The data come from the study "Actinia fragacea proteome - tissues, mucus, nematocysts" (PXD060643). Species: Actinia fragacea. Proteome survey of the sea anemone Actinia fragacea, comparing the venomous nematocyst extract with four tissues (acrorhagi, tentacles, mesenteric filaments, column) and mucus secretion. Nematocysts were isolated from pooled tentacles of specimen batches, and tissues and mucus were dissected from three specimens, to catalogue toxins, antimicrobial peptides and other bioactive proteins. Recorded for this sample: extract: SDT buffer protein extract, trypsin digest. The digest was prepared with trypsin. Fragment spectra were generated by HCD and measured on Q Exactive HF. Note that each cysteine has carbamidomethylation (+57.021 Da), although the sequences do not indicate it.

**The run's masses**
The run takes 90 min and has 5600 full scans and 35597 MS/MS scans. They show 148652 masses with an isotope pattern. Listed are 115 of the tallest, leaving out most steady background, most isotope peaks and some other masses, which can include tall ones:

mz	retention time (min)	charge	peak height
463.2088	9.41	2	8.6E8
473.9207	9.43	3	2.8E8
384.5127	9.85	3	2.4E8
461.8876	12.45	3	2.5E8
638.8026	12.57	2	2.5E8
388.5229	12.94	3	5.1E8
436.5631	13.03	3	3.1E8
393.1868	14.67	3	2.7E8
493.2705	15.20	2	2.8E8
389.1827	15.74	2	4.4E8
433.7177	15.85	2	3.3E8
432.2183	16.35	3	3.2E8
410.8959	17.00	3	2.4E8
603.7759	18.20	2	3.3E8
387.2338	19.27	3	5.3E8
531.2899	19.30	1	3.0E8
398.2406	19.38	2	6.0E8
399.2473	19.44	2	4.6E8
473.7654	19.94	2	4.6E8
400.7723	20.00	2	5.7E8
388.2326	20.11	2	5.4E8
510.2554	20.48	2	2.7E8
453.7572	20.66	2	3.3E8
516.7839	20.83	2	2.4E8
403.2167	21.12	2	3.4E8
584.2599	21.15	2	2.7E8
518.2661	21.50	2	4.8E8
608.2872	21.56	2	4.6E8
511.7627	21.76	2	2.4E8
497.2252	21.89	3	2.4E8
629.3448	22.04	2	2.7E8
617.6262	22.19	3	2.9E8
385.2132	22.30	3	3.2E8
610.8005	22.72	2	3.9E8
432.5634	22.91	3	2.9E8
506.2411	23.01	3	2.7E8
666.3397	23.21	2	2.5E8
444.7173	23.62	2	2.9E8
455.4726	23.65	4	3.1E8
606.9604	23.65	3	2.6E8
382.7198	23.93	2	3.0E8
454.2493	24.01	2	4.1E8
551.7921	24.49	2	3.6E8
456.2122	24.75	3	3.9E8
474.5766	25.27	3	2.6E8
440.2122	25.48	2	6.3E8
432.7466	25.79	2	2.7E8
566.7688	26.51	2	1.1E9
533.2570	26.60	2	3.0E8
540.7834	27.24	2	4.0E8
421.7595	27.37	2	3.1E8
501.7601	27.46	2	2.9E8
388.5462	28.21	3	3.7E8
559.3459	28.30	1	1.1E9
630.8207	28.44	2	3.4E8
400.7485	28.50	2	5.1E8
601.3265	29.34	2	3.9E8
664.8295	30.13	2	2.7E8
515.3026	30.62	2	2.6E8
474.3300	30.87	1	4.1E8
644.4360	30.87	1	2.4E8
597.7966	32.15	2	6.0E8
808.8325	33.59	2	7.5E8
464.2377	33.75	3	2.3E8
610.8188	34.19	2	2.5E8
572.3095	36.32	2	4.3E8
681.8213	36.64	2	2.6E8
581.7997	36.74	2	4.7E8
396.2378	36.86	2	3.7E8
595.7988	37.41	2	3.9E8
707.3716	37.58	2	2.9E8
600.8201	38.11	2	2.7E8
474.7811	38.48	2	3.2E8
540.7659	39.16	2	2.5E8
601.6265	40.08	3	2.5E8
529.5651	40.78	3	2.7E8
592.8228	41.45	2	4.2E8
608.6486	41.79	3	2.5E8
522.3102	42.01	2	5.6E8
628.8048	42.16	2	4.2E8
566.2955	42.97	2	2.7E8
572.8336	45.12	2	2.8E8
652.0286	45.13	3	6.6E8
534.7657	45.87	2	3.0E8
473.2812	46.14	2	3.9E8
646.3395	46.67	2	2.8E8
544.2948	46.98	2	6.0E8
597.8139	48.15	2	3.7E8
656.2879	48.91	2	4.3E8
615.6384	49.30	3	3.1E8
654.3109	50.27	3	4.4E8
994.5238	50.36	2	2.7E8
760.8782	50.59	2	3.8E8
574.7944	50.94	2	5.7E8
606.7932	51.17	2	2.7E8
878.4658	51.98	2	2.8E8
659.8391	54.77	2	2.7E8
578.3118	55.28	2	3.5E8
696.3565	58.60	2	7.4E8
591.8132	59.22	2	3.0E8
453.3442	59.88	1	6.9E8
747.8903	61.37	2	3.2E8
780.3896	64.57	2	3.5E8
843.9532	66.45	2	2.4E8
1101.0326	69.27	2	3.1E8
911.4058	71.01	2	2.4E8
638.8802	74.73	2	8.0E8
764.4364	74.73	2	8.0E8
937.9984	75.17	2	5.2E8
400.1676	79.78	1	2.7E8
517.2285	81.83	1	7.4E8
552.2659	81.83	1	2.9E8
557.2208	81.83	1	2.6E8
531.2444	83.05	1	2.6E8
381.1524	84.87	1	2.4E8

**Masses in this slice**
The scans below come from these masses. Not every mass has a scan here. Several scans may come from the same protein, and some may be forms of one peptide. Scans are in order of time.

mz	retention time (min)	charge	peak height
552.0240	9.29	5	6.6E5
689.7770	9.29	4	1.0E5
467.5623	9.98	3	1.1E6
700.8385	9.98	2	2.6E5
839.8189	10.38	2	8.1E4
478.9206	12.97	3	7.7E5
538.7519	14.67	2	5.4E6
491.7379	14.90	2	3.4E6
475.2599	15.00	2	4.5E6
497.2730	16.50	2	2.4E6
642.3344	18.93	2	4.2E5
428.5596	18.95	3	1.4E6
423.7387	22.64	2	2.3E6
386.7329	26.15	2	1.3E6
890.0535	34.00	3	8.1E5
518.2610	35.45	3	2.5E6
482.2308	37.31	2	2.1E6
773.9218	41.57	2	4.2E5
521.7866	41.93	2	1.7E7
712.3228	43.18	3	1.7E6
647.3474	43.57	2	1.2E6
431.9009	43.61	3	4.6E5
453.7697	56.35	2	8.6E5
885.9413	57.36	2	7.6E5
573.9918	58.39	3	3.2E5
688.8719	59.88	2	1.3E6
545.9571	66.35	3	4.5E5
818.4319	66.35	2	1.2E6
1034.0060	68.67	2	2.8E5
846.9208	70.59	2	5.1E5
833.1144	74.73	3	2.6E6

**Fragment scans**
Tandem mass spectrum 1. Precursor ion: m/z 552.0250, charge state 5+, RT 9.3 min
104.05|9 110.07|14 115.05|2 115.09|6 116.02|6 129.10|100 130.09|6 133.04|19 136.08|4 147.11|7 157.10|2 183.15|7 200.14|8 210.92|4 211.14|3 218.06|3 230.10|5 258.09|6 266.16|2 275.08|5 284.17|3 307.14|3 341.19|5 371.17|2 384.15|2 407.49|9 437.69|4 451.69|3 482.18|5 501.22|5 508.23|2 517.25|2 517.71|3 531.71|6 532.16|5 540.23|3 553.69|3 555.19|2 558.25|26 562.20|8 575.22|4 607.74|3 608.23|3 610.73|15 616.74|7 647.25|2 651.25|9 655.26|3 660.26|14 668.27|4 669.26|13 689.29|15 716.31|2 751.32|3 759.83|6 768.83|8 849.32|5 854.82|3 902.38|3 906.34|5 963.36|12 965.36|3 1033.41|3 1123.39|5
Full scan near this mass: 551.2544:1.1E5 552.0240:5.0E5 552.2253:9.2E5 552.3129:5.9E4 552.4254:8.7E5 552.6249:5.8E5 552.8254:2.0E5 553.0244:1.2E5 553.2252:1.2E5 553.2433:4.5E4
Explained peaks: 147.11 y1 +K, 284.17 y2 +H, 341.19 y3 +G, 501.22 y4 +C, 558.25 y5 +G, 689.29 y6 +M, 849.32 y7 +C, 906.34 y8 +G, 963.36 y9 +G, 482.18 y9(2+), 1123.39 y10 +C, 562.20 y10(2+), 610.73 y11(2+) +P, 407.49 y11(3+), 200.14 b2 +AK, 768.83 b13(2+), 129.10 y1-H2O, 130.09 y1-NH3, 266.16 y2-H2O, 553.69 y10-NH3(2+), 716.31 b12-H2O(2+), 759.83 b13-H2O(2+), 275.08 CGG internal, 371.17 PLC internal, 508.23 PLCH internal, 532.16 PCGGC internal, 668.27 PLCHC internal, 104.05 M immonium, 110.07 H immonium, 133.04 C(cam) immonium
Best match: AKPLCHCPHCSTSPCGGCMGCGHK - confident
From: 5'-3' exoribonuclease 2-like isoform X1 (LOC116292262, A0A6P8HG67, Actinia tenebrosa)

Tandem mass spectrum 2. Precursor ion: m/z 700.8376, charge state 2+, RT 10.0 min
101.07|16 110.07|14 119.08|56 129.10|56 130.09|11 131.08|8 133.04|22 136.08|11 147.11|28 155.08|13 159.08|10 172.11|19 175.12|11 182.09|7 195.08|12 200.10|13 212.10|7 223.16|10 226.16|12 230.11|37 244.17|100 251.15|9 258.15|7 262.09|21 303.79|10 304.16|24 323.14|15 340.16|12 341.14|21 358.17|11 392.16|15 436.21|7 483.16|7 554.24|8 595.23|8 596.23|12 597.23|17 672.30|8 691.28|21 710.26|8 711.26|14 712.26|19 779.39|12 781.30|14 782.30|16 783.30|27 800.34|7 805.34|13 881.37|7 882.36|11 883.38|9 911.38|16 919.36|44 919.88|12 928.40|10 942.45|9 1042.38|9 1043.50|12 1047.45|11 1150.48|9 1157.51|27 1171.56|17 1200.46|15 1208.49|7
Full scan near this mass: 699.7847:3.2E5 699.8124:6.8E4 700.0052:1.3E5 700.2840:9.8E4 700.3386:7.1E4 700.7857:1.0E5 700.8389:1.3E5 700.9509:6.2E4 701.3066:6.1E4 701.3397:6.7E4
Explained peaks: 147.11 y1 +K, 244.17 y2 +P, 779.39 y6, 942.45 y7 +Y, 1043.50 y8 +T, 1171.56 y9 +Q, 230.11 b2 +TQ, 358.17 b3 +Q, 1157.51 b9, 129.10 y1-H2O, 130.09 y1-NH3, 226.16 y2-H2O, 212.10 b2-H2O, 340.16 b3-H2O, 341.14 b3-NH3, 101.07 Q immonium, 136.08 Y immonium
Best match: TQQTYYEKDPK - confident
From: Alpha-1,4 glucan phosphorylase (LOC116296092, A0A6P8HU41, Actinia tenebrosa)

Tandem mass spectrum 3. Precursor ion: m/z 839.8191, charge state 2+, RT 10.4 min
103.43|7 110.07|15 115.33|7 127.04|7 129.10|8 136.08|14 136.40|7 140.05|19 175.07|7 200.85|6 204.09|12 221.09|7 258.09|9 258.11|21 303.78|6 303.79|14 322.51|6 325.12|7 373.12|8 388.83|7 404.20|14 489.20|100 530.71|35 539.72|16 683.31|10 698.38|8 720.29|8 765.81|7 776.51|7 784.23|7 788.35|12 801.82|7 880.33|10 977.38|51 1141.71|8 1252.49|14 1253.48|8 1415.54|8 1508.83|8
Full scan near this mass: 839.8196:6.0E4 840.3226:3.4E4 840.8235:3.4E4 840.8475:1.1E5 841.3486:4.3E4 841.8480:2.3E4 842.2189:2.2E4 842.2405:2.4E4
Explained peaks: none made
Best match: unknown

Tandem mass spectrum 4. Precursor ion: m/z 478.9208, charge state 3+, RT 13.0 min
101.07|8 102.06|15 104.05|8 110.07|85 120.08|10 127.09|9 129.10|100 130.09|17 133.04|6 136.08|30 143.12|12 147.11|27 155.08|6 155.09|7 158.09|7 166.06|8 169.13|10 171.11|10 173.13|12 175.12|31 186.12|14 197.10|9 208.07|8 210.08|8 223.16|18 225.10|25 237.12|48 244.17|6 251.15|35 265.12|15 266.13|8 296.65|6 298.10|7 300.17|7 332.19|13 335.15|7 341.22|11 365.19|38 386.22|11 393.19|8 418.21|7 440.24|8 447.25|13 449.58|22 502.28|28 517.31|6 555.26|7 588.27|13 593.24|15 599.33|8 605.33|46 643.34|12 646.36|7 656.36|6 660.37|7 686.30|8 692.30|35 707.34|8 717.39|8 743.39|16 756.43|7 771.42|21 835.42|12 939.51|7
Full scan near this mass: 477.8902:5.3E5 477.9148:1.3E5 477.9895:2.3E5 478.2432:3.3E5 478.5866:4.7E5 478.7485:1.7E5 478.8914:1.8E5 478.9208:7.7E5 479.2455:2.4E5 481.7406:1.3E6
Explained peaks: 175.12 y1 +R, 502.28 y4 +PVM, 599.33 y5 +P, 300.17 y5(2+), 656.36 y6 +G, 743.39 y7 +S, 939.51 y9 +PV, 605.33 y11(2+) +NR, 449.58 y12(3+) +H, 225.10 b2 +SH, 296.65 b5(2+) +NRP, 835.42 b8 +VSG, 418.21 b8(2+), 158.09 y1-NH3, 197.10 a2, 104.05 M immonium, 110.07 H immonium
Best match: SHNRPVSGPPVMR with an M+1 precursor - confident
From: Ankyrin repeat domain-containing protein SOWAHC-like (LOC116299539, A0A6P8IE78, Actinia tenebrosa)

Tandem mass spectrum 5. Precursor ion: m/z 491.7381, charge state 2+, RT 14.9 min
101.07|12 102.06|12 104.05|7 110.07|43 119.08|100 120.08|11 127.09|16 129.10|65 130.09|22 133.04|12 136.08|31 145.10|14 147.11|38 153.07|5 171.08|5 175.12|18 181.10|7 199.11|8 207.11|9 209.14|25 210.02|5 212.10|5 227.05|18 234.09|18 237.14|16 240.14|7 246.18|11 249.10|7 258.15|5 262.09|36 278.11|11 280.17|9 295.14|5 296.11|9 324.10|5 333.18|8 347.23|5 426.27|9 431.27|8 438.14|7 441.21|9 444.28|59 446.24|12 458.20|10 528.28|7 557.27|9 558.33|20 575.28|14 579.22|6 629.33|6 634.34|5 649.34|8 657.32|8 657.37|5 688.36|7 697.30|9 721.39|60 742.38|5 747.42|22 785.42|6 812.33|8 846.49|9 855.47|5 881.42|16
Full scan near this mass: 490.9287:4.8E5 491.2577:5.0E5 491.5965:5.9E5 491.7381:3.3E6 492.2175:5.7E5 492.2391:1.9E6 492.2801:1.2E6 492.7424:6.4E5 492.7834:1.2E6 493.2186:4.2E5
Explained peaks: 147.11 y1 +K, 246.18 y2 +V, 347.23 y3 +T, 444.28 y4 +P, 558.33 y5 +N, 721.39 y6 +Y, 881.42 y7 +C, 441.21 y7(2+), 262.09 b2 +TC, 129.10 y1-H2O, 130.09 y1-NH3, 426.27 y4-H2O, 234.09 a2, 438.14 CYN internal, 133.04 C(cam) immonium, 136.08 Y immonium
Best match: TCYNPTVK - confident
From: Uncharacterized protein LOC116295159 (LOC116295159, A0A6P8HTM5, Actinia tenebrosa)

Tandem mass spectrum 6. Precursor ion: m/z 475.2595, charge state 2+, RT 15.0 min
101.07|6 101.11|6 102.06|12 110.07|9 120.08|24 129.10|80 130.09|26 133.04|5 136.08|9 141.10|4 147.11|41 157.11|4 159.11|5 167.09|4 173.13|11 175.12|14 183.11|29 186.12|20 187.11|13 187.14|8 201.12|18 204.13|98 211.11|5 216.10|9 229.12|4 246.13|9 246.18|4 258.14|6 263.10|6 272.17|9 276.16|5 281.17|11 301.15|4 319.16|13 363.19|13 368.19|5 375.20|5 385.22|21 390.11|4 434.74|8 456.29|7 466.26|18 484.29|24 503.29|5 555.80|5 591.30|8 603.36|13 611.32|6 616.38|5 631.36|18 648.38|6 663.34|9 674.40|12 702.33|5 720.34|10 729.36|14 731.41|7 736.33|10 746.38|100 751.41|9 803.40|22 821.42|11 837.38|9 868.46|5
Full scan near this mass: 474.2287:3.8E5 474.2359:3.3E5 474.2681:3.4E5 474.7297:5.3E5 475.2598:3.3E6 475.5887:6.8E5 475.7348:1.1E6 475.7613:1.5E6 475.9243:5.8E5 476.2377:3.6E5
Explained peaks: 147.11 y1 +K, 204.13 y2 +G, 319.16 y3 +D, 385.22 b3 +RVE, 484.29 b4 +V, 631.36 b5 +F, 746.38 b6 +D, 803.40 b7 +G, 129.10 y1-H2O, 130.09 y1-NH3, 186.12 y2-H2O, 187.11 y2-NH3, 301.15 y3-H2O, 368.19 b3-NH3, 729.36 b6-NH3, 456.29 a4, 603.36 a5, 466.26 precursor-H2O(2+), 201.12 VE-CO internal, 211.11 VE-H2O internal, 229.12 VE internal, 263.10 FD internal, 101.11 K immonium, 102.06 E immonium, 120.08 F immonium
Best match: RVEVFDGK - confident
From: Uncharacterized protein LOC116295159 (LOC116295159, A0A6P8HTM5, Actinia tenebrosa)

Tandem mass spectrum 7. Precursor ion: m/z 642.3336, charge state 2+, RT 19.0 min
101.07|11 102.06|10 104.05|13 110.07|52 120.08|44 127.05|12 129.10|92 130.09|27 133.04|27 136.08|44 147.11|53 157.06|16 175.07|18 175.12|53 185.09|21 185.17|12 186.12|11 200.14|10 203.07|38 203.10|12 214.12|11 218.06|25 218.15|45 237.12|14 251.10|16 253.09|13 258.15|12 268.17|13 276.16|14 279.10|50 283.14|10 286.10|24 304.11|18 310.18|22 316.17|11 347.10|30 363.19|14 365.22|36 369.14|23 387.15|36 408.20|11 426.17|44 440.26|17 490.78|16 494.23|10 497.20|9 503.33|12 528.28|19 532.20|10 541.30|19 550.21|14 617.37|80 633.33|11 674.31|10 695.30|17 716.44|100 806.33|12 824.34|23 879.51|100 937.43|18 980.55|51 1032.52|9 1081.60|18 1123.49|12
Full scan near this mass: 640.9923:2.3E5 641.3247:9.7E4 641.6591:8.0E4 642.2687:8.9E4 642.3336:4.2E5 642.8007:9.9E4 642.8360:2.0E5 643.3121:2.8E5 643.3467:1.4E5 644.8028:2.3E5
Explained peaks: 175.12 y1 +R, 503.33 y4 +SLK, 617.37 y5 +N, 716.44 y6 +V, 879.51 y7 +Y, 440.26 y7(2+), 980.55 y8 +T, 490.78 y8(2+), 1081.60 y9 +T, 541.30 y9(2+), 203.07 b2 +SD, 304.11 b3 +T, 286.10 b3-H2O, 387.15 b4-H2O, 550.21 b5-H2O, 175.07 a2, 633.33 precursor-H2O(2+), 185.09 TT-H2O internal, 186.12 VN-CO internal, 203.10 TT internal, 214.12 VN internal, 136.08 Y immonium
Best match: SDTTYVNSLKR - confident
From: T-complex protein 11-like protein 1 (LOC116304231, A0A6P8IUB7, Actinia tenebrosa)

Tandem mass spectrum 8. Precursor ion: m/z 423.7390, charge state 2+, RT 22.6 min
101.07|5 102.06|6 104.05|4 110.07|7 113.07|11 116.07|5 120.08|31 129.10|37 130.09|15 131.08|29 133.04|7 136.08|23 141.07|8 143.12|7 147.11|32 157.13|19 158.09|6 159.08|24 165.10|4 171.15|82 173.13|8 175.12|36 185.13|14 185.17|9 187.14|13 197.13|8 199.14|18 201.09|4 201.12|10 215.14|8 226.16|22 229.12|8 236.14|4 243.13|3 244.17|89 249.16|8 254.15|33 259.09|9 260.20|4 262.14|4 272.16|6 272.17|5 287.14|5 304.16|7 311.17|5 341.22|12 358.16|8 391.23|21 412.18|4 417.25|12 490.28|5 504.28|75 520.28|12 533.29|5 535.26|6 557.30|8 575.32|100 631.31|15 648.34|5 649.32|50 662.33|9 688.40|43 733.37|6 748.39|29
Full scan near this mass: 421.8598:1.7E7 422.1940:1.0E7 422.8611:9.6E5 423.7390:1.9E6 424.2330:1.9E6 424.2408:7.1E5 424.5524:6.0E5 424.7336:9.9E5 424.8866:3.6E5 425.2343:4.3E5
Explained peaks: 175.12 y1 +R, 304.16 y2 +E, 417.25 y3 +L, 504.28 y4 +S, 575.32 y5 +A, 688.40 y6 +L, 159.08 b2 +GT, 272.16 b3 +L, 158.09 y1-NH3, 287.14 y2-NH3, 557.30 y5-H2O, 141.07 b2-H2O, 254.15 b3-H2O, 131.08 a2, 244.17 a3, 157.13 LA-CO internal, 173.13 SL-CO internal, 185.13 LA internal, 187.14 TL-CO internal, 197.13 TL-H2O internal, 201.12 SL internal, 215.14 TL internal, 243.13 LE internal, 102.06 E immonium
Best match: GTLASLER - confident
From: V-type proton ATPase subunit C (LOC116298391, A0A6P8I469, Actinia tenebrosa)

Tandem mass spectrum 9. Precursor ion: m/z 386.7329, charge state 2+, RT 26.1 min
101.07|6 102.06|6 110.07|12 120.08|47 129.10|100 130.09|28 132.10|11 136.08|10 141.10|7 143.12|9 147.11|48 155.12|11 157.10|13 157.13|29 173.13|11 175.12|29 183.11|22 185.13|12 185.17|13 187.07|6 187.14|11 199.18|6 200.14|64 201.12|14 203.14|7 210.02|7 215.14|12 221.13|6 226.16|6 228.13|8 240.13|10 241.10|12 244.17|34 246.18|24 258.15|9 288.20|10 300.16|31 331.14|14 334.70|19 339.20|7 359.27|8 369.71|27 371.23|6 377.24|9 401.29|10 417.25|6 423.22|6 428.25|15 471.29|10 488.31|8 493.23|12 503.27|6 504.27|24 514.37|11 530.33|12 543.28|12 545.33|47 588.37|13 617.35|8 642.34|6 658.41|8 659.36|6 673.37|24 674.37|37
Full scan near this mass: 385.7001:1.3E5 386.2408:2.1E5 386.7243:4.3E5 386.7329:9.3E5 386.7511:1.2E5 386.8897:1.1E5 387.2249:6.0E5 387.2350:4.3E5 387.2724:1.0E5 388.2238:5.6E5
Explained peaks: 147.11 y1 +K, 246.18 y2 +V, 359.27 y3 +L, 488.31 y4 +E, 545.33 y5 +G, 658.41 y6 +L, 228.13 b2 +NL, 129.10 y1-H2O, 130.09 y1-NH3, 200.14 a2, 300.16 LGE internal, 102.06 E immonium
Best match: NLGELVK - confident
From: V-type proton ATPase subunit C (LOC116298391, A0A6P8I469, Actinia tenebrosa)

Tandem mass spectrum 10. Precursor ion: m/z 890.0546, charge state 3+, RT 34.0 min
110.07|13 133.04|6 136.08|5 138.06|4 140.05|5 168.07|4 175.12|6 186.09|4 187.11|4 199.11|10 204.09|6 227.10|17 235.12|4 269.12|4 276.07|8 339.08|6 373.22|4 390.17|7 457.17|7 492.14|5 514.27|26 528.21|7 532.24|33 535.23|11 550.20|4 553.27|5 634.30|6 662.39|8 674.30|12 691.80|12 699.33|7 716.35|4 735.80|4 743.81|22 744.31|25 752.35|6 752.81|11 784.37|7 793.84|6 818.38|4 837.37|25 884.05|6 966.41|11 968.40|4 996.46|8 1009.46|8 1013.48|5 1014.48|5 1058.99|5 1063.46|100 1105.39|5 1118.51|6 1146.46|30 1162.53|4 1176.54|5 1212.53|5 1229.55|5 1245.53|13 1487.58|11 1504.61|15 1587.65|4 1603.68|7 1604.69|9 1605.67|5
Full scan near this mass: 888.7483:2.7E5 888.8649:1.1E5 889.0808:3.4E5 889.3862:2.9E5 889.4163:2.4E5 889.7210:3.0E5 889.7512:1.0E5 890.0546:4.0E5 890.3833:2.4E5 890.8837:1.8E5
Explained peaks: 175.12 y1 +R, 514.27 y5, 674.30 y6 +C, 837.37 y7 +Y, 966.41 y8 +E, 1063.46 y9 +P, 532.24 y9(2+), 1162.53 y10 +V, 186.09 b2 +QG, 716.35 b6, 1013.48 b9 +PAE, 1229.55 b11 +TD, 1504.61 b13 +CD, 752.81 b13(2+), 1603.68 b14 +V, 269.12 b3-H2O, 699.33 b6-NH3, 996.46 b9-NH3, 1212.53 b11-NH3, 1487.58 b13-NH3, 743.81 b13-H2O(2+), 744.31 b13-NH3(2+), 793.84 b14-NH3(2+), 199.11 PE-CO internal, 227.10 PE internal, 276.07 DC internal, 390.17 PEY internal, 492.14 TDCD internal, 550.20 PEYC internal, 133.04 C(cam) immonium, 136.08 Y immonium, 1014.48 b9 13C, 1604.69 b14 13C
Best match: QGTLCRPAETDCDVPEYCPGNAR with an M+2 precursor - confident
From: Disintegrin and metalloproteinase domain-containing protein 12-like (LOC116286608, A0A6P8H0X6, Actinia tenebrosa)

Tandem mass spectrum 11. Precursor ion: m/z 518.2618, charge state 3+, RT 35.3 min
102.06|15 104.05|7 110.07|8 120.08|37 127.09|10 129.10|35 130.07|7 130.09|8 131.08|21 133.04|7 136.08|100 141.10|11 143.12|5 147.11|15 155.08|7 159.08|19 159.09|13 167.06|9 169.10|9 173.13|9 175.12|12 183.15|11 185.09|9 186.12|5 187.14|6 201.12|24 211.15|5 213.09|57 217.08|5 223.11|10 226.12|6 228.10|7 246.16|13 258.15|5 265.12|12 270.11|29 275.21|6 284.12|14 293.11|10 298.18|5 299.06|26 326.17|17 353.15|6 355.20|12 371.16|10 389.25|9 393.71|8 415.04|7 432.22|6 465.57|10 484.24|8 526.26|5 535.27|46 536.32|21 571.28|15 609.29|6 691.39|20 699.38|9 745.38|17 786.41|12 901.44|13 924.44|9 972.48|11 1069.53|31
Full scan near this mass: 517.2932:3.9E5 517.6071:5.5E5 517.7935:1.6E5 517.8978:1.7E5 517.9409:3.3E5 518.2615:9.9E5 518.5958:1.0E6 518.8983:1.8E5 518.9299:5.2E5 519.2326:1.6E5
Explained peaks: none made
Best match: unidentified

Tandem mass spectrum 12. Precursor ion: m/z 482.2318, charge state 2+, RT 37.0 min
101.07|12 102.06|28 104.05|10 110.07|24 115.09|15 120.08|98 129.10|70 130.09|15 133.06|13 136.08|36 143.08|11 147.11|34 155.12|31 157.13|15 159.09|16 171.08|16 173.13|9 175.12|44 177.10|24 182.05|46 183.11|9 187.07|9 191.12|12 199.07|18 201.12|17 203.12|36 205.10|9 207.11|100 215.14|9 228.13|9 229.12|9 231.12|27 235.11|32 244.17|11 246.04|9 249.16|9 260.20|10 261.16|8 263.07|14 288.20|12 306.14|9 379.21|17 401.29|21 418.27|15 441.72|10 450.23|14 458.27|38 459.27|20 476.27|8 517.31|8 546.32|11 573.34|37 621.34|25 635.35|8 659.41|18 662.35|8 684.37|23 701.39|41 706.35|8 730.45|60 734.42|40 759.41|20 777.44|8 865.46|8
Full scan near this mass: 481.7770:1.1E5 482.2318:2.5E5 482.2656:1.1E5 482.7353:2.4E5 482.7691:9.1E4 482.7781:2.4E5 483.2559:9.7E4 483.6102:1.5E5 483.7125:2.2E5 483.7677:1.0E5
Explained peaks: none made
Best match: not identified

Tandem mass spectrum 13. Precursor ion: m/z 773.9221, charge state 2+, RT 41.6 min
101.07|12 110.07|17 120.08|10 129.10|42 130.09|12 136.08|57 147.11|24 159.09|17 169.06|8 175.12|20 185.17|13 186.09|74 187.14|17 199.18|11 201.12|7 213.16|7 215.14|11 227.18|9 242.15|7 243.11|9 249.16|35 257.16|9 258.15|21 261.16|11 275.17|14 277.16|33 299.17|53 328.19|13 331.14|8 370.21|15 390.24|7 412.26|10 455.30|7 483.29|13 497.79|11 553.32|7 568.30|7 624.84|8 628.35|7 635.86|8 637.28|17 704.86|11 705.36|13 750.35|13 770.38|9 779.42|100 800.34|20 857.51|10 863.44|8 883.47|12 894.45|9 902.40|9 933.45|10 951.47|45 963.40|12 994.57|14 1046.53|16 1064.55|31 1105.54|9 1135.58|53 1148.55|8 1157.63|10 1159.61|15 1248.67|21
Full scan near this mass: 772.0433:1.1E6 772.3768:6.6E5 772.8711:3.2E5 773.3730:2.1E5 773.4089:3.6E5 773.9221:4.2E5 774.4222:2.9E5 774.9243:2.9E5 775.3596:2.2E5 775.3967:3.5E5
Explained peaks: 175.12 y1 +R, 553.32 y4 +HQL, 779.42 y6 +PE, 894.45 y7 +D, 951.47 y8 +G, 1064.55 y9 +L, 1135.58 y10 +A, 568.30 y10(2+), 1248.67 y11 +I, 624.84 y11(2+), 186.09 b2 +GQ, 299.17 b3 +I, 412.26 b4 +I, 483.29 b5 +A, 933.45 y8-H2O, 1046.53 y9-H2O, 169.06 b2-NH3, 455.30 a5, 199.18 II-CO internal, 227.18 II internal, 242.15 QI internal, 101.07 Q immonium, 110.07 H immonium
Best match: GQIIALGDPEHQLR - confident
From: T-complex protein 11-like protein 1 (LOC116304231, A0A6P8IUB7, Actinia tenebrosa)
Further peaks fit a co-eluting peptide: YIIYHNEILIQK, 2+, precursor 773.94. Ions: 147.11 y1, 275.17 y2, 277.16 b2, 390.24 b3, 857.51 y7, 994.57 y8, 1157.63 y9, 1159.61 b9

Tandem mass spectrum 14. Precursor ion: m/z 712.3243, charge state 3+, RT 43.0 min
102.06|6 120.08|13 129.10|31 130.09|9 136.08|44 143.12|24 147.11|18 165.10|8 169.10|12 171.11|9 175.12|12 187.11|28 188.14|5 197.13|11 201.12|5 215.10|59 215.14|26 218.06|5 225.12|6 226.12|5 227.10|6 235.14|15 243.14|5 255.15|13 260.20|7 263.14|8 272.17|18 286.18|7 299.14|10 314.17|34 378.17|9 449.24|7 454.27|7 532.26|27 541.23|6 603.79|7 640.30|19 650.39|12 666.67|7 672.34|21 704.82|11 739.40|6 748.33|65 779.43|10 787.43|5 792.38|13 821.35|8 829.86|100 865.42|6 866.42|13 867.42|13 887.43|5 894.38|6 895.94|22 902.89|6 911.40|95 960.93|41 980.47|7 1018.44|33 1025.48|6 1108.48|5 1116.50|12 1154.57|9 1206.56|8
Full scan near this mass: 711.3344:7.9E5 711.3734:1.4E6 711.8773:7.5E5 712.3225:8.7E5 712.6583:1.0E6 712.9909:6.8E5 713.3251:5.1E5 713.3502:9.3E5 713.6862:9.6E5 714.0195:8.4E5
Explained peaks: none made
Best match: no confident match

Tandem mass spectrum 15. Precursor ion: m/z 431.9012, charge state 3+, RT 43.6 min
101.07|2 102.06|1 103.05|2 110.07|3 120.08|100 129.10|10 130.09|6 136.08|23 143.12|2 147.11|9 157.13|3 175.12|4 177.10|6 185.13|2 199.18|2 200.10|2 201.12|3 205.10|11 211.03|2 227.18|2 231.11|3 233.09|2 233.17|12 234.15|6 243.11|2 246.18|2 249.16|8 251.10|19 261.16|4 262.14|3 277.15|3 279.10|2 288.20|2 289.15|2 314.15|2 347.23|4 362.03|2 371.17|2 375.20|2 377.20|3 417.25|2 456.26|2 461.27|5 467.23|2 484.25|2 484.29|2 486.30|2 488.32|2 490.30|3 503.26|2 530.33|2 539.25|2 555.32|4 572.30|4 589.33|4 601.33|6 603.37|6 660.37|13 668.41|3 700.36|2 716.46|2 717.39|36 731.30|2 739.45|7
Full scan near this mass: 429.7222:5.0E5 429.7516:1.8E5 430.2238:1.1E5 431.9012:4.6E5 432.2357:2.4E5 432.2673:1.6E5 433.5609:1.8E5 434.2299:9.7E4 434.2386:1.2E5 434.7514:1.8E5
Explained peaks: 147.11 y1 +K, 246.18 y2 +V, 347.23 y3 +T, 484.29 y4 +H, 555.32 y5 +A, 668.41 y6 +L, 739.45 y7 +A, 279.10 b2 +DY, 129.10 y1-H2O, 130.09 y1-NH3, 251.10 a2, 110.07 H immonium, 136.08 Y immonium
Best match: DYYLALAHTVK - confident
From: Alpha-1,4 glucan phosphorylase (LOC116296092, A0A6P8HU41, Actinia tenebrosa)

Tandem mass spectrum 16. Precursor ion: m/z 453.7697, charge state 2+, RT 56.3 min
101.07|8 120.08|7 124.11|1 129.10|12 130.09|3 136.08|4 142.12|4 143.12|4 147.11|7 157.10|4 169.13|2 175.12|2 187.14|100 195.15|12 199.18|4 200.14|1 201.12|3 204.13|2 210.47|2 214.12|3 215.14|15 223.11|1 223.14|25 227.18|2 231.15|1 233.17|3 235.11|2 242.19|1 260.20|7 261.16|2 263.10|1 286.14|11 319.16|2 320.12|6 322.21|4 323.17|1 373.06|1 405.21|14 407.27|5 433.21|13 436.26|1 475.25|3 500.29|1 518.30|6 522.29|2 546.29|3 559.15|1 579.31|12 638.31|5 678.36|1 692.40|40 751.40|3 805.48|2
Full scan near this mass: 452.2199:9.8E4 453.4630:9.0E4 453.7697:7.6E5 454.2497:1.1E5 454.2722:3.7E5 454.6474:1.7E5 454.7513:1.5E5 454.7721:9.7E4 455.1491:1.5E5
Explained peaks: 147.11 y1 +K, 260.20 y2 +I, 407.27 y3 +F, 522.29 y4 +D, 579.31 y5 +G, 692.40 y6 +L, 805.48 y7 +I, 215.14 b2 +TI, 129.10 y1-H2O, 130.09 y1-NH3, 242.19 y2-H2O, 187.14 a2, 199.18 IL-CO internal, 227.18 IL internal, 233.17 FI-CO internal, 235.11 DF-CO internal, 261.16 FI internal, 263.10 DF internal, 286.14 LGD internal, 320.12 GDF internal, 433.21 LGDF internal, 120.08 F immonium
Best match: TILGDFIK - confident
From: Synapse-associated protein 1-like (LOC116290672, A0A6P8HF41, Actinia tenebrosa)

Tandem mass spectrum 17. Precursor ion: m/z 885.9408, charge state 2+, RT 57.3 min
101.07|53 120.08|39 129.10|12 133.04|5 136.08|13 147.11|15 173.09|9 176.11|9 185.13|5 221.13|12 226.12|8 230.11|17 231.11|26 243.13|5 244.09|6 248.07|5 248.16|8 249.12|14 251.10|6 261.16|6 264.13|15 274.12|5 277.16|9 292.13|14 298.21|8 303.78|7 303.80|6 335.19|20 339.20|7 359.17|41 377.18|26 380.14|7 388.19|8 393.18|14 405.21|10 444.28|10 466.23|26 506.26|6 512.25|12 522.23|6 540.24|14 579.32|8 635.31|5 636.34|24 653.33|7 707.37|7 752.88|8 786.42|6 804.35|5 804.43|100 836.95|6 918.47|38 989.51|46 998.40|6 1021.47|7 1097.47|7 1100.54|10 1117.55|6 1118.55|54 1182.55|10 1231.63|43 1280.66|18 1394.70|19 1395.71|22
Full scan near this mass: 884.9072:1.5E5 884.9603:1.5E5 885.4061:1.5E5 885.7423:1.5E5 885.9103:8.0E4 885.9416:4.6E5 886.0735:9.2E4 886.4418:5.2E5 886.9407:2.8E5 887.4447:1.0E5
Explained peaks: 147.11 y1 +K, 248.16 y2 +T, 335.19 y3 +S, 466.23 y4 +M, 579.32 y5 +L, 636.34 y6 +G, 707.37 y7 +A, 804.43 y8 +P, 918.47 y9 +N, 989.51 y10 +A, 1118.55 y11 +E, 1231.63 y12 +L, 1394.70 y13 +Y, 249.12 b2 +FT, 377.18 b3 +Q, 540.24 b4 +Y, 653.33 b5 +L, 129.10 y1-H2O, 786.42 y8-H2O, 1100.54 y11-H2O, 752.88 y14-H2O(2+), 231.11 b2-H2O, 359.17 b3-H2O, 522.23 b4-H2O, 221.13 a2, 512.25 a4, 226.12 PAG internal, 230.11 TQ internal, 243.13 LE internal, 264.13 QY-CO internal, 277.16 YL internal, 292.13 QY internal, 339.20 PAGL internal, 393.18 TQY internal, 405.21 QYL internal, 506.26 TQYL internal, 101.07 Q immonium, 120.08 F immonium, 136.08 Y immonium, 1395.71 y13 13C
Best match: FTQYLEANPAGLMSTK - confident
From: T-complex protein 11-like protein 1 (LOC116304231, A0A6P8IUB7, Actinia tenebrosa)

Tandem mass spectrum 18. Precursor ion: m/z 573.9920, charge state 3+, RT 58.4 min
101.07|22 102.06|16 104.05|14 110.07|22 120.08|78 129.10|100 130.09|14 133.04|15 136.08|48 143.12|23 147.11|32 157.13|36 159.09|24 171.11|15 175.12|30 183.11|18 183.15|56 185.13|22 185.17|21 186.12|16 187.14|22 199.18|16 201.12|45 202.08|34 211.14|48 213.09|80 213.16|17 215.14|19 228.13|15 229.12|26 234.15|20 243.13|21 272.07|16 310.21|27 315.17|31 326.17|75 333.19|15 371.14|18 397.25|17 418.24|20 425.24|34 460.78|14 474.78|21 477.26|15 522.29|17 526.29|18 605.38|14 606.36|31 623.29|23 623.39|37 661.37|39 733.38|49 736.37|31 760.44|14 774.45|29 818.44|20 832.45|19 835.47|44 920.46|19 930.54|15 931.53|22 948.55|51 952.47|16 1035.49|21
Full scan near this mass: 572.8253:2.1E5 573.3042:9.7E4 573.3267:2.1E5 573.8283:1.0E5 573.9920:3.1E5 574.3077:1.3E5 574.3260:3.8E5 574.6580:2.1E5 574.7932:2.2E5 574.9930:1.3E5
Explained peaks: 147.11 y1 +K, 333.19 y2 +W, 661.37 y6, 774.45 y7 +L, 606.36 y11(2+), 228.13 b2 +LN, 315.17 b3 +S, 623.29 b6 +GHN, 736.37 b7 +I, 129.10 y1-H2O, 130.09 y1-NH3, 110.07 H immonium, 159.09 W immonium
Best match: LNSGHNIPLLGLGTWK - confident
From: alcohol dehydrogenase (NADP(+)) (LOC116290956, A0A6P8HG52, Actinia tenebrosa)

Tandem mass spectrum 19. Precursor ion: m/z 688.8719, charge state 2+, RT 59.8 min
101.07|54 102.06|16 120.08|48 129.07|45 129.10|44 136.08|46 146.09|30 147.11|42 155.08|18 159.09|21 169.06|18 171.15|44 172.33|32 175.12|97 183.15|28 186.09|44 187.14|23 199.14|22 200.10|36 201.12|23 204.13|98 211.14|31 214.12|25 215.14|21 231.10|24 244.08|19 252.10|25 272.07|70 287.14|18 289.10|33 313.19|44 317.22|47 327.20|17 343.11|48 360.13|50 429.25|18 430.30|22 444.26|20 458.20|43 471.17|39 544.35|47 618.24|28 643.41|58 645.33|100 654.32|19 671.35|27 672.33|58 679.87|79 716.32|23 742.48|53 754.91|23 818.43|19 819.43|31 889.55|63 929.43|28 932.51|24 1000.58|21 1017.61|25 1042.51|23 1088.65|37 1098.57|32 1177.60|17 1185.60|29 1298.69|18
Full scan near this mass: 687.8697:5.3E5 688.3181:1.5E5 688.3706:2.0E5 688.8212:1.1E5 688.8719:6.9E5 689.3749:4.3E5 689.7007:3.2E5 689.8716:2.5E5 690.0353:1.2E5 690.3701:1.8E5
Explained peaks: 147.11 y1 +K, 204.13 y2 +G, 317.22 y3 +L, 430.30 y4 +L, 544.35 y5 +N, 643.41 y6 +V, 742.48 y7 +V, 889.55 y8 +F, 1017.61 y9 +Q, 1088.65 y10 +A, 289.10 b2 +QC, 360.13 b3 +A, 129.10 y1-H2O, 1000.58 y9-NH3, 272.07 b2-NH3, 343.11 b3-NH3, 471.17 b4-NH3, 618.24 b5-NH3, 716.32 b6-H2O, 929.43 b8-H2O, 1042.51 b9-H2O, 101.07 a1, 679.87 precursor-H2O(2+), 171.15 VV-CO internal, 199.14 VV internal, 200.10 AQ internal, 214.12 VN internal, 313.19 VVN internal, 327.20 VNL internal, 120.08 F immonium
Best match: QCAQFVVNLLGK - confident
From: T-complex protein 11-like protein 1 (LOC116304231, A0A6P8IUB7, Actinia tenebrosa)
Further peaks fit a co-eluting peptide: GQVCLPIISPENWKPATR, 3+, precursor 689.37. Ions: 175.12 y1, 186.09 b2, 444.26 y4, 1098.57 y9, 1185.60 y10, 1298.69 y11

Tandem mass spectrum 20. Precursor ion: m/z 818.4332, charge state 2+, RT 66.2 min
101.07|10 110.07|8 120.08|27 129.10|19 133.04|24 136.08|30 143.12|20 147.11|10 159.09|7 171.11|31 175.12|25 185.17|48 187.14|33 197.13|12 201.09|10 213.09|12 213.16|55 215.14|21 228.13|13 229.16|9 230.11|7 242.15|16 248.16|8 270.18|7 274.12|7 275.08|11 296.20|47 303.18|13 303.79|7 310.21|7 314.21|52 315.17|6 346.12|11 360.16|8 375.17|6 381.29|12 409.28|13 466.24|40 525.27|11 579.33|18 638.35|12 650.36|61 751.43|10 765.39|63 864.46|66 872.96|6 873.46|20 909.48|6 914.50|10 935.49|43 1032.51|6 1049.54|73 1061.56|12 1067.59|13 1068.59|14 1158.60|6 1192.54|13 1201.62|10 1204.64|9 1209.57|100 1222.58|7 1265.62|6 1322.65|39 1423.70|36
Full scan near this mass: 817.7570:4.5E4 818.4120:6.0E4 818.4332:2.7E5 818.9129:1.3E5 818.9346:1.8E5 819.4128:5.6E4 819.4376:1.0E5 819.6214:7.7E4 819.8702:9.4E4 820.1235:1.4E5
Explained peaks: 175.12 y1 +R, 303.18 y2 +Q, 466.24 y3 +Y, 579.33 y4 +I, 650.36 y5 +A, 765.39 y6 +D, 864.46 y7 +V, 935.49 y8 +A, 1049.54 y9 +N, 1209.57 y10 +C, 1322.65 y11 +L, 1423.70 y12 +T, 213.16 b2 +VL, 314.21 b3 +T, 1032.51 y9-NH3, 1192.54 y10-NH3, 296.20 b3-H2O, 409.28 b4-H2O, 185.17 a2, 143.12 AV-CO internal, 171.11 AV internal, 187.14 LT-CO internal, 197.13 LT-H2O internal, 215.14 LT internal, 274.12 LC internal, 275.08 CN internal, 346.12 CNA internal, 375.17 TLC internal, 101.07 Q immonium, 133.04 C(cam) immonium, 136.08 Y immonium
Best match: VLTLCNAVDAIYQR - confident
From: Disintegrin and metalloproteinase domain-containing protein 12-like (LOC116286608, A0A6P8H0X6, Actinia tenebrosa)

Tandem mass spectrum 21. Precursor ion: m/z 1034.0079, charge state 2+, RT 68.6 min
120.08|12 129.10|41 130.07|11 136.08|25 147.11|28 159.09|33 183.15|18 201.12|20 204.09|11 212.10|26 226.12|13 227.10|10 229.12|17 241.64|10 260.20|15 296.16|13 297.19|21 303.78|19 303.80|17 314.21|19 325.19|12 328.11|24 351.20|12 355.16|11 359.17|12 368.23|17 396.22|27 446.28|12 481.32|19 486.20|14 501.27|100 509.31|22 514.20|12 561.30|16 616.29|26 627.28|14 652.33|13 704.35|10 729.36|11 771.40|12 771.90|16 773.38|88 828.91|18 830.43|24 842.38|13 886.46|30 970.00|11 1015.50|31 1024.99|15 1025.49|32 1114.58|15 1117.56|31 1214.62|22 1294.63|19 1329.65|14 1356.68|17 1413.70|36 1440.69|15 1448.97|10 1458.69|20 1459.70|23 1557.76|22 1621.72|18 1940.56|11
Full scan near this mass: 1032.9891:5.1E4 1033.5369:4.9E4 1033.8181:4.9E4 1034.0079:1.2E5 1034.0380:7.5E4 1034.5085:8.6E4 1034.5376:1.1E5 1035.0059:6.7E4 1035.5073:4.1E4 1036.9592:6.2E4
Explained peaks: 147.11 y1 +K, 260.20 y2 +L, 446.28 y3 +W, 561.30 y4 +D, 773.38 y6 +PD, 886.46 y7 +L, 1015.50 y8 +E, 1114.58 y9 +V, 1356.68 y11 +NQ, 1413.70 y12 +G, 771.40 y13(2+) +K, 828.91 y14(2+) +D, 296.16 b3 +[-17.0265]-QAI, 1294.63 b12, 1621.72 b15 +PDD, 129.10 y1-H2O, 1024.99 precursor-H2O(2+), 1025.49 precursor-NH3(2+), 328.11 PDD internal, 514.20 PDDW internal, 627.28 PDDWL internal, 159.09 W immonium, 771.90 y13(2+) 13C
Best match: [-17.0265]-QAIDDKGNQVELPDDWLK - confident
From: Alpha-1,4 glucan phosphorylase (LOC116296092, A0A6P8HU41, Actinia tenebrosa)

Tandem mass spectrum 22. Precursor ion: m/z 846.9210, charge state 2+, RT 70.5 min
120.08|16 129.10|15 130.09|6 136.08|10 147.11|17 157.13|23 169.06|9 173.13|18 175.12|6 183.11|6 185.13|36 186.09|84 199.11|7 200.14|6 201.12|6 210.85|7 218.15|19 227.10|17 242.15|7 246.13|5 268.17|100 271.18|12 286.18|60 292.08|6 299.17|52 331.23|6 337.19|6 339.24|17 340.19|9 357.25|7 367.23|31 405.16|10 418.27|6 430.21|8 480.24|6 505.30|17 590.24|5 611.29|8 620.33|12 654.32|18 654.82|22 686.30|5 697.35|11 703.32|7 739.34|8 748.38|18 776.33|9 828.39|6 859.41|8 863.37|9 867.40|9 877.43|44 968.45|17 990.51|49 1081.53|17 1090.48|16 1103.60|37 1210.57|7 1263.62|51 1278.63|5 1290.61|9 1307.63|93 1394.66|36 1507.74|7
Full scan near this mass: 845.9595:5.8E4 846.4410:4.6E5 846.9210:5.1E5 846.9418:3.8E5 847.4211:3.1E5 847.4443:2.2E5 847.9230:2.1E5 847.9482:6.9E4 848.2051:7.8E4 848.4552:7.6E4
Explained peaks: 147.11 y1 +K, 218.15 y2 +A, 331.23 y3 +L, 418.27 y4 +S, 505.30 y5 +S, 620.33 y6 +D, 748.38 y7 +Q, 877.43 y8 +E, 990.51 y9 +L, 1103.60 y10 +L, 1263.62 y11 +C, 1394.66 y12 +M, 1507.74 y13 +I, 186.09 b2 +AN, 299.17 b3 +I, 430.21 b4 +M, 590.24 b5 +C, 703.32 b6 +L, 129.10 y1-H2O, 130.09 y1-NH3, 200.14 y2-H2O, 201.12 y2-NH3, 859.41 y8-H2O, 169.06 b2-NH3, 686.30 b6-NH3, 271.18 a3, 292.08 MC internal, 405.16 IMC internal
Best match: ANIMCLLEQDSSLAK - confident
From: Ankyrin repeat domain-containing protein SOWAHC-like (LOC116299539, A0A6P8IE78, Actinia tenebrosa)
Further peaks fit a co-eluting peptide: ALTVPELTQQMFDAK, 2+, precursor 846.44. Ions: 185.13 b2, 286.18 b3, 480.24 y4, 611.29 y5, 739.34 y6, 867.40 y7, 968.45 y8, 1081.53 y9, 1307.63 y11

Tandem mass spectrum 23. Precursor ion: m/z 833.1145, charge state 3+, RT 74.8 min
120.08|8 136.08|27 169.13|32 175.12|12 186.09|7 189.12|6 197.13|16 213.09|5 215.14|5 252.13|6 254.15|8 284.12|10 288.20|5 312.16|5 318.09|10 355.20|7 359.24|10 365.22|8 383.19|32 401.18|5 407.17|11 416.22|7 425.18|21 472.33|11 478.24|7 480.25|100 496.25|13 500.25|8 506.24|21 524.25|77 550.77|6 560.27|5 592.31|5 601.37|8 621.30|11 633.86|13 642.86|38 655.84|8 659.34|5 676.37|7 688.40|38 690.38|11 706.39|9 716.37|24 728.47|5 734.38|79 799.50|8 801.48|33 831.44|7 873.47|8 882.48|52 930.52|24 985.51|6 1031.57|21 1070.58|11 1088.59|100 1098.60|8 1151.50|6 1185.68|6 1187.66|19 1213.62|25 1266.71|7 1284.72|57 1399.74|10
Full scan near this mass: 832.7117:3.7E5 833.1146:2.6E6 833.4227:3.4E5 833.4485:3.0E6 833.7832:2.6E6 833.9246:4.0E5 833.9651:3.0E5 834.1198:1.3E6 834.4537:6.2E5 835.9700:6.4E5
Explained peaks: 175.12 y1 +R, 288.20 y2 +L, 359.24 y3 +A, 472.33 y4 +L, 601.37 y5 +E, 688.40 y6 +S, 801.48 y7 +L, 930.52 y8 +E, 1031.57 y9 +T, 1088.59 y10 +G, 1187.66 y11 +V, 1284.72 y12 +P, 642.86 y12(2+), 1399.74 y13 +D, 882.48 y17(2+), 425.18 b4, 524.25 b5 +V, 621.30 b6 +P, 734.38 b7 +I, 831.44 b8 +P, 416.22 b8(2+), 985.51 b10 +PG, 1098.60 b11 +L, 1213.62 b12 +D, 655.84 b13(2+) +P, 1070.58 y10-H2O, 1266.71 y12-H2O, 633.86 y12-H2O(2+), 873.47 y17-H2O(2+), 213.09 b2-H2O, 407.17 b4-H2O, 506.24 b5-H2O, 716.37 b7-H2O, 496.25 a5, 706.39 a7, 169.13 VP-CO internal, 197.13 VP internal, 252.13 PPG internal, 254.15 PVG internal, 312.16 DPV internal, 355.20 PVGT internal, 365.22 IPPG internal, 383.19 PGLD internal, 480.25 PPGLD internal
Best match: ETGHVPIPPGLDPVGTELSELALR - confident
From: T-complex protein 11-like protein 1 (LOC116304231, A0A6P8IUB7, Actinia tenebrosa)

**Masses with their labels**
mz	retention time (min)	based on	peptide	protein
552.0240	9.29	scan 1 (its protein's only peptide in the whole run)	AKPLCHCPHCSTSPCGGCMGCGHK	5'-3' exoribonuclease 2-like isoform X1 (A0A6P8HG67) (rests on one peptide)
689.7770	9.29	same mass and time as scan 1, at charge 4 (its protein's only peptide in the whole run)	AKPLCHCPHCSTSPCGGCMGCGHK	5'-3' exoribonuclease 2-like isoform X1 (A0A6P8HG67) (rests on one peptide)
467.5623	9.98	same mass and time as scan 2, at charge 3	TQQTYYEKDPK	Alpha-1,4 glucan phosphorylase (A0A6P8HU41)
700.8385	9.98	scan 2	TQQTYYEKDPK	Alpha-1,4 glucan phosphorylase (A0A6P8HU41)
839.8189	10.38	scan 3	unlabelled	-
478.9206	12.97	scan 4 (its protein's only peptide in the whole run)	SHNRPVSGPPVMR with an M+1 precursor	Ankyrin repeat domain-containing protein SOWAHC-like (A0A6P8IE78) (rests on one peptide)
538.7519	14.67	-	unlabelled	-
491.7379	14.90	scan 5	TCYNPTVK	Uncharacterized protein LOC116295159 (A0A6P8HTM5)
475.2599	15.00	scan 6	RVEVFDGK	Uncharacterized protein LOC116295159 (A0A6P8HTM5)
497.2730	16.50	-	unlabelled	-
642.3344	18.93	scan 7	SDTTYVNSLKR	T-complex protein 11-like protein 1 (A0A6P8IUB7)
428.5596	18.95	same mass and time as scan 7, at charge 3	SDTTYVNSLKR	T-complex protein 11-like protein 1 (A0A6P8IUB7)
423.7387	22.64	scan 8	GTLASLER	V-type proton ATPase subunit C (A0A6P8I469)
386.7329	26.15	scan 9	NLGELVK	V-type proton ATPase subunit C (A0A6P8I469)
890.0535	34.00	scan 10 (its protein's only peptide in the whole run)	QGTLCRPAETDCDVPEYCPGNAR with an M+2 precursor	Disintegrin and metalloproteinase domain-containing protein 12-like (A0A6P8H0X6) (rests on one peptide)
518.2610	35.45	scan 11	unlabelled	-
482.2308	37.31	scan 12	unlabelled	-
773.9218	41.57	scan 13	GQIIALGDPEHQLR	T-complex protein 11-like protein 1 (A0A6P8IUB7)
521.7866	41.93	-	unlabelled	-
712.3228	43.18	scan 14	unlabelled	-
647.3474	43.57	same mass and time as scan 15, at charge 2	DYYLALAHTVK	Alpha-1,4 glucan phosphorylase (A0A6P8HU41)
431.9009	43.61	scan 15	DYYLALAHTVK	Alpha-1,4 glucan phosphorylase (A0A6P8HU41)
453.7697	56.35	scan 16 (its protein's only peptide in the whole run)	TILGDFIK	Synapse-associated protein 1-like (A0A6P8HF41) (rests on one peptide)
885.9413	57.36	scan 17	FTQYLEANPAGLMSTK	T-complex protein 11-like protein 1 (A0A6P8IUB7)
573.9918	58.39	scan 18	LNSGHNIPLLGLGTWK	alcohol dehydrogenase (NADP(+)) (A0A6P8HG52)
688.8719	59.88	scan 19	QCAQFVVNLLGK	T-complex protein 11-like protein 1 (A0A6P8IUB7)
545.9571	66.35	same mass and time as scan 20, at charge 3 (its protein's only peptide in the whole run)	VLTLCNAVDAIYQR	Disintegrin and metalloproteinase domain-containing protein 12-like (A0A6P8H0X6) (rests on one peptide)
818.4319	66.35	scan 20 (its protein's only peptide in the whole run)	VLTLCNAVDAIYQR	Disintegrin and metalloproteinase domain-containing protein 12-like (A0A6P8H0X6) (rests on one peptide)
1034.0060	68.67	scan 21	[-17.0265]-QAIDDKGNQVELPDDWLK	Alpha-1,4 glucan phosphorylase (A0A6P8HU41)
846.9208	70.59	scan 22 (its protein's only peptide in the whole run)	ANIMCLLEQDSSLAK	Ankyrin repeat domain-containing protein SOWAHC-like (A0A6P8IE78) (rests on one peptide)
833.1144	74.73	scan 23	ETGHVPIPPGLDPVGTELSELALR	T-complex protein 11-like protein 1 (A0A6P8IUB7)

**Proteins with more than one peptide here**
- Scans 2, 15 and 21: 3 peptides of Alpha-1,4 glucan phosphorylase (LOC116296092, A0A6P8HU41, Actinia tenebrosa). These scans cover residues 52-62, 72-82 and 170-187 of its 845 residues.
- Scans 4 and 22: 2 peptides of Ankyrin repeat domain-containing protein SOWAHC-like (LOC116299539, A0A6P8IE78, Actinia tenebrosa). These scans cover residues 92-104 and 228-242 of its 478 residues.
- Scans 5 and 6: 2 peptides of Uncharacterized protein LOC116295159 (LOC116295159, A0A6P8HTM5, Actinia tenebrosa). These scans cover residues 330-337 and 342-349 of its 445 residues.
- Scans 7, 13, 17, 19 and 23: 5 peptides of T-complex protein 11-like protein 1 (LOC116304231, A0A6P8IUB7, Actinia tenebrosa). These scans cover residues 128-139, 200-215, 332-342, 393-406 and 432-455 of its 479 residues.
- Scans 8 and 9: 2 peptides of V-type proton ATPase subunit C (LOC116298391, A0A6P8I469, Actinia tenebrosa). These scans cover residues 145-152 and 162-168 of its 442 residues.
- Scans 10 and 20: 2 peptides of Disintegrin and metalloproteinase domain-containing protein 12-like (LOC116286608, A0A6P8H0X6, Actinia tenebrosa). These scans cover residues 128-141 and 352-374 of its 389 residues.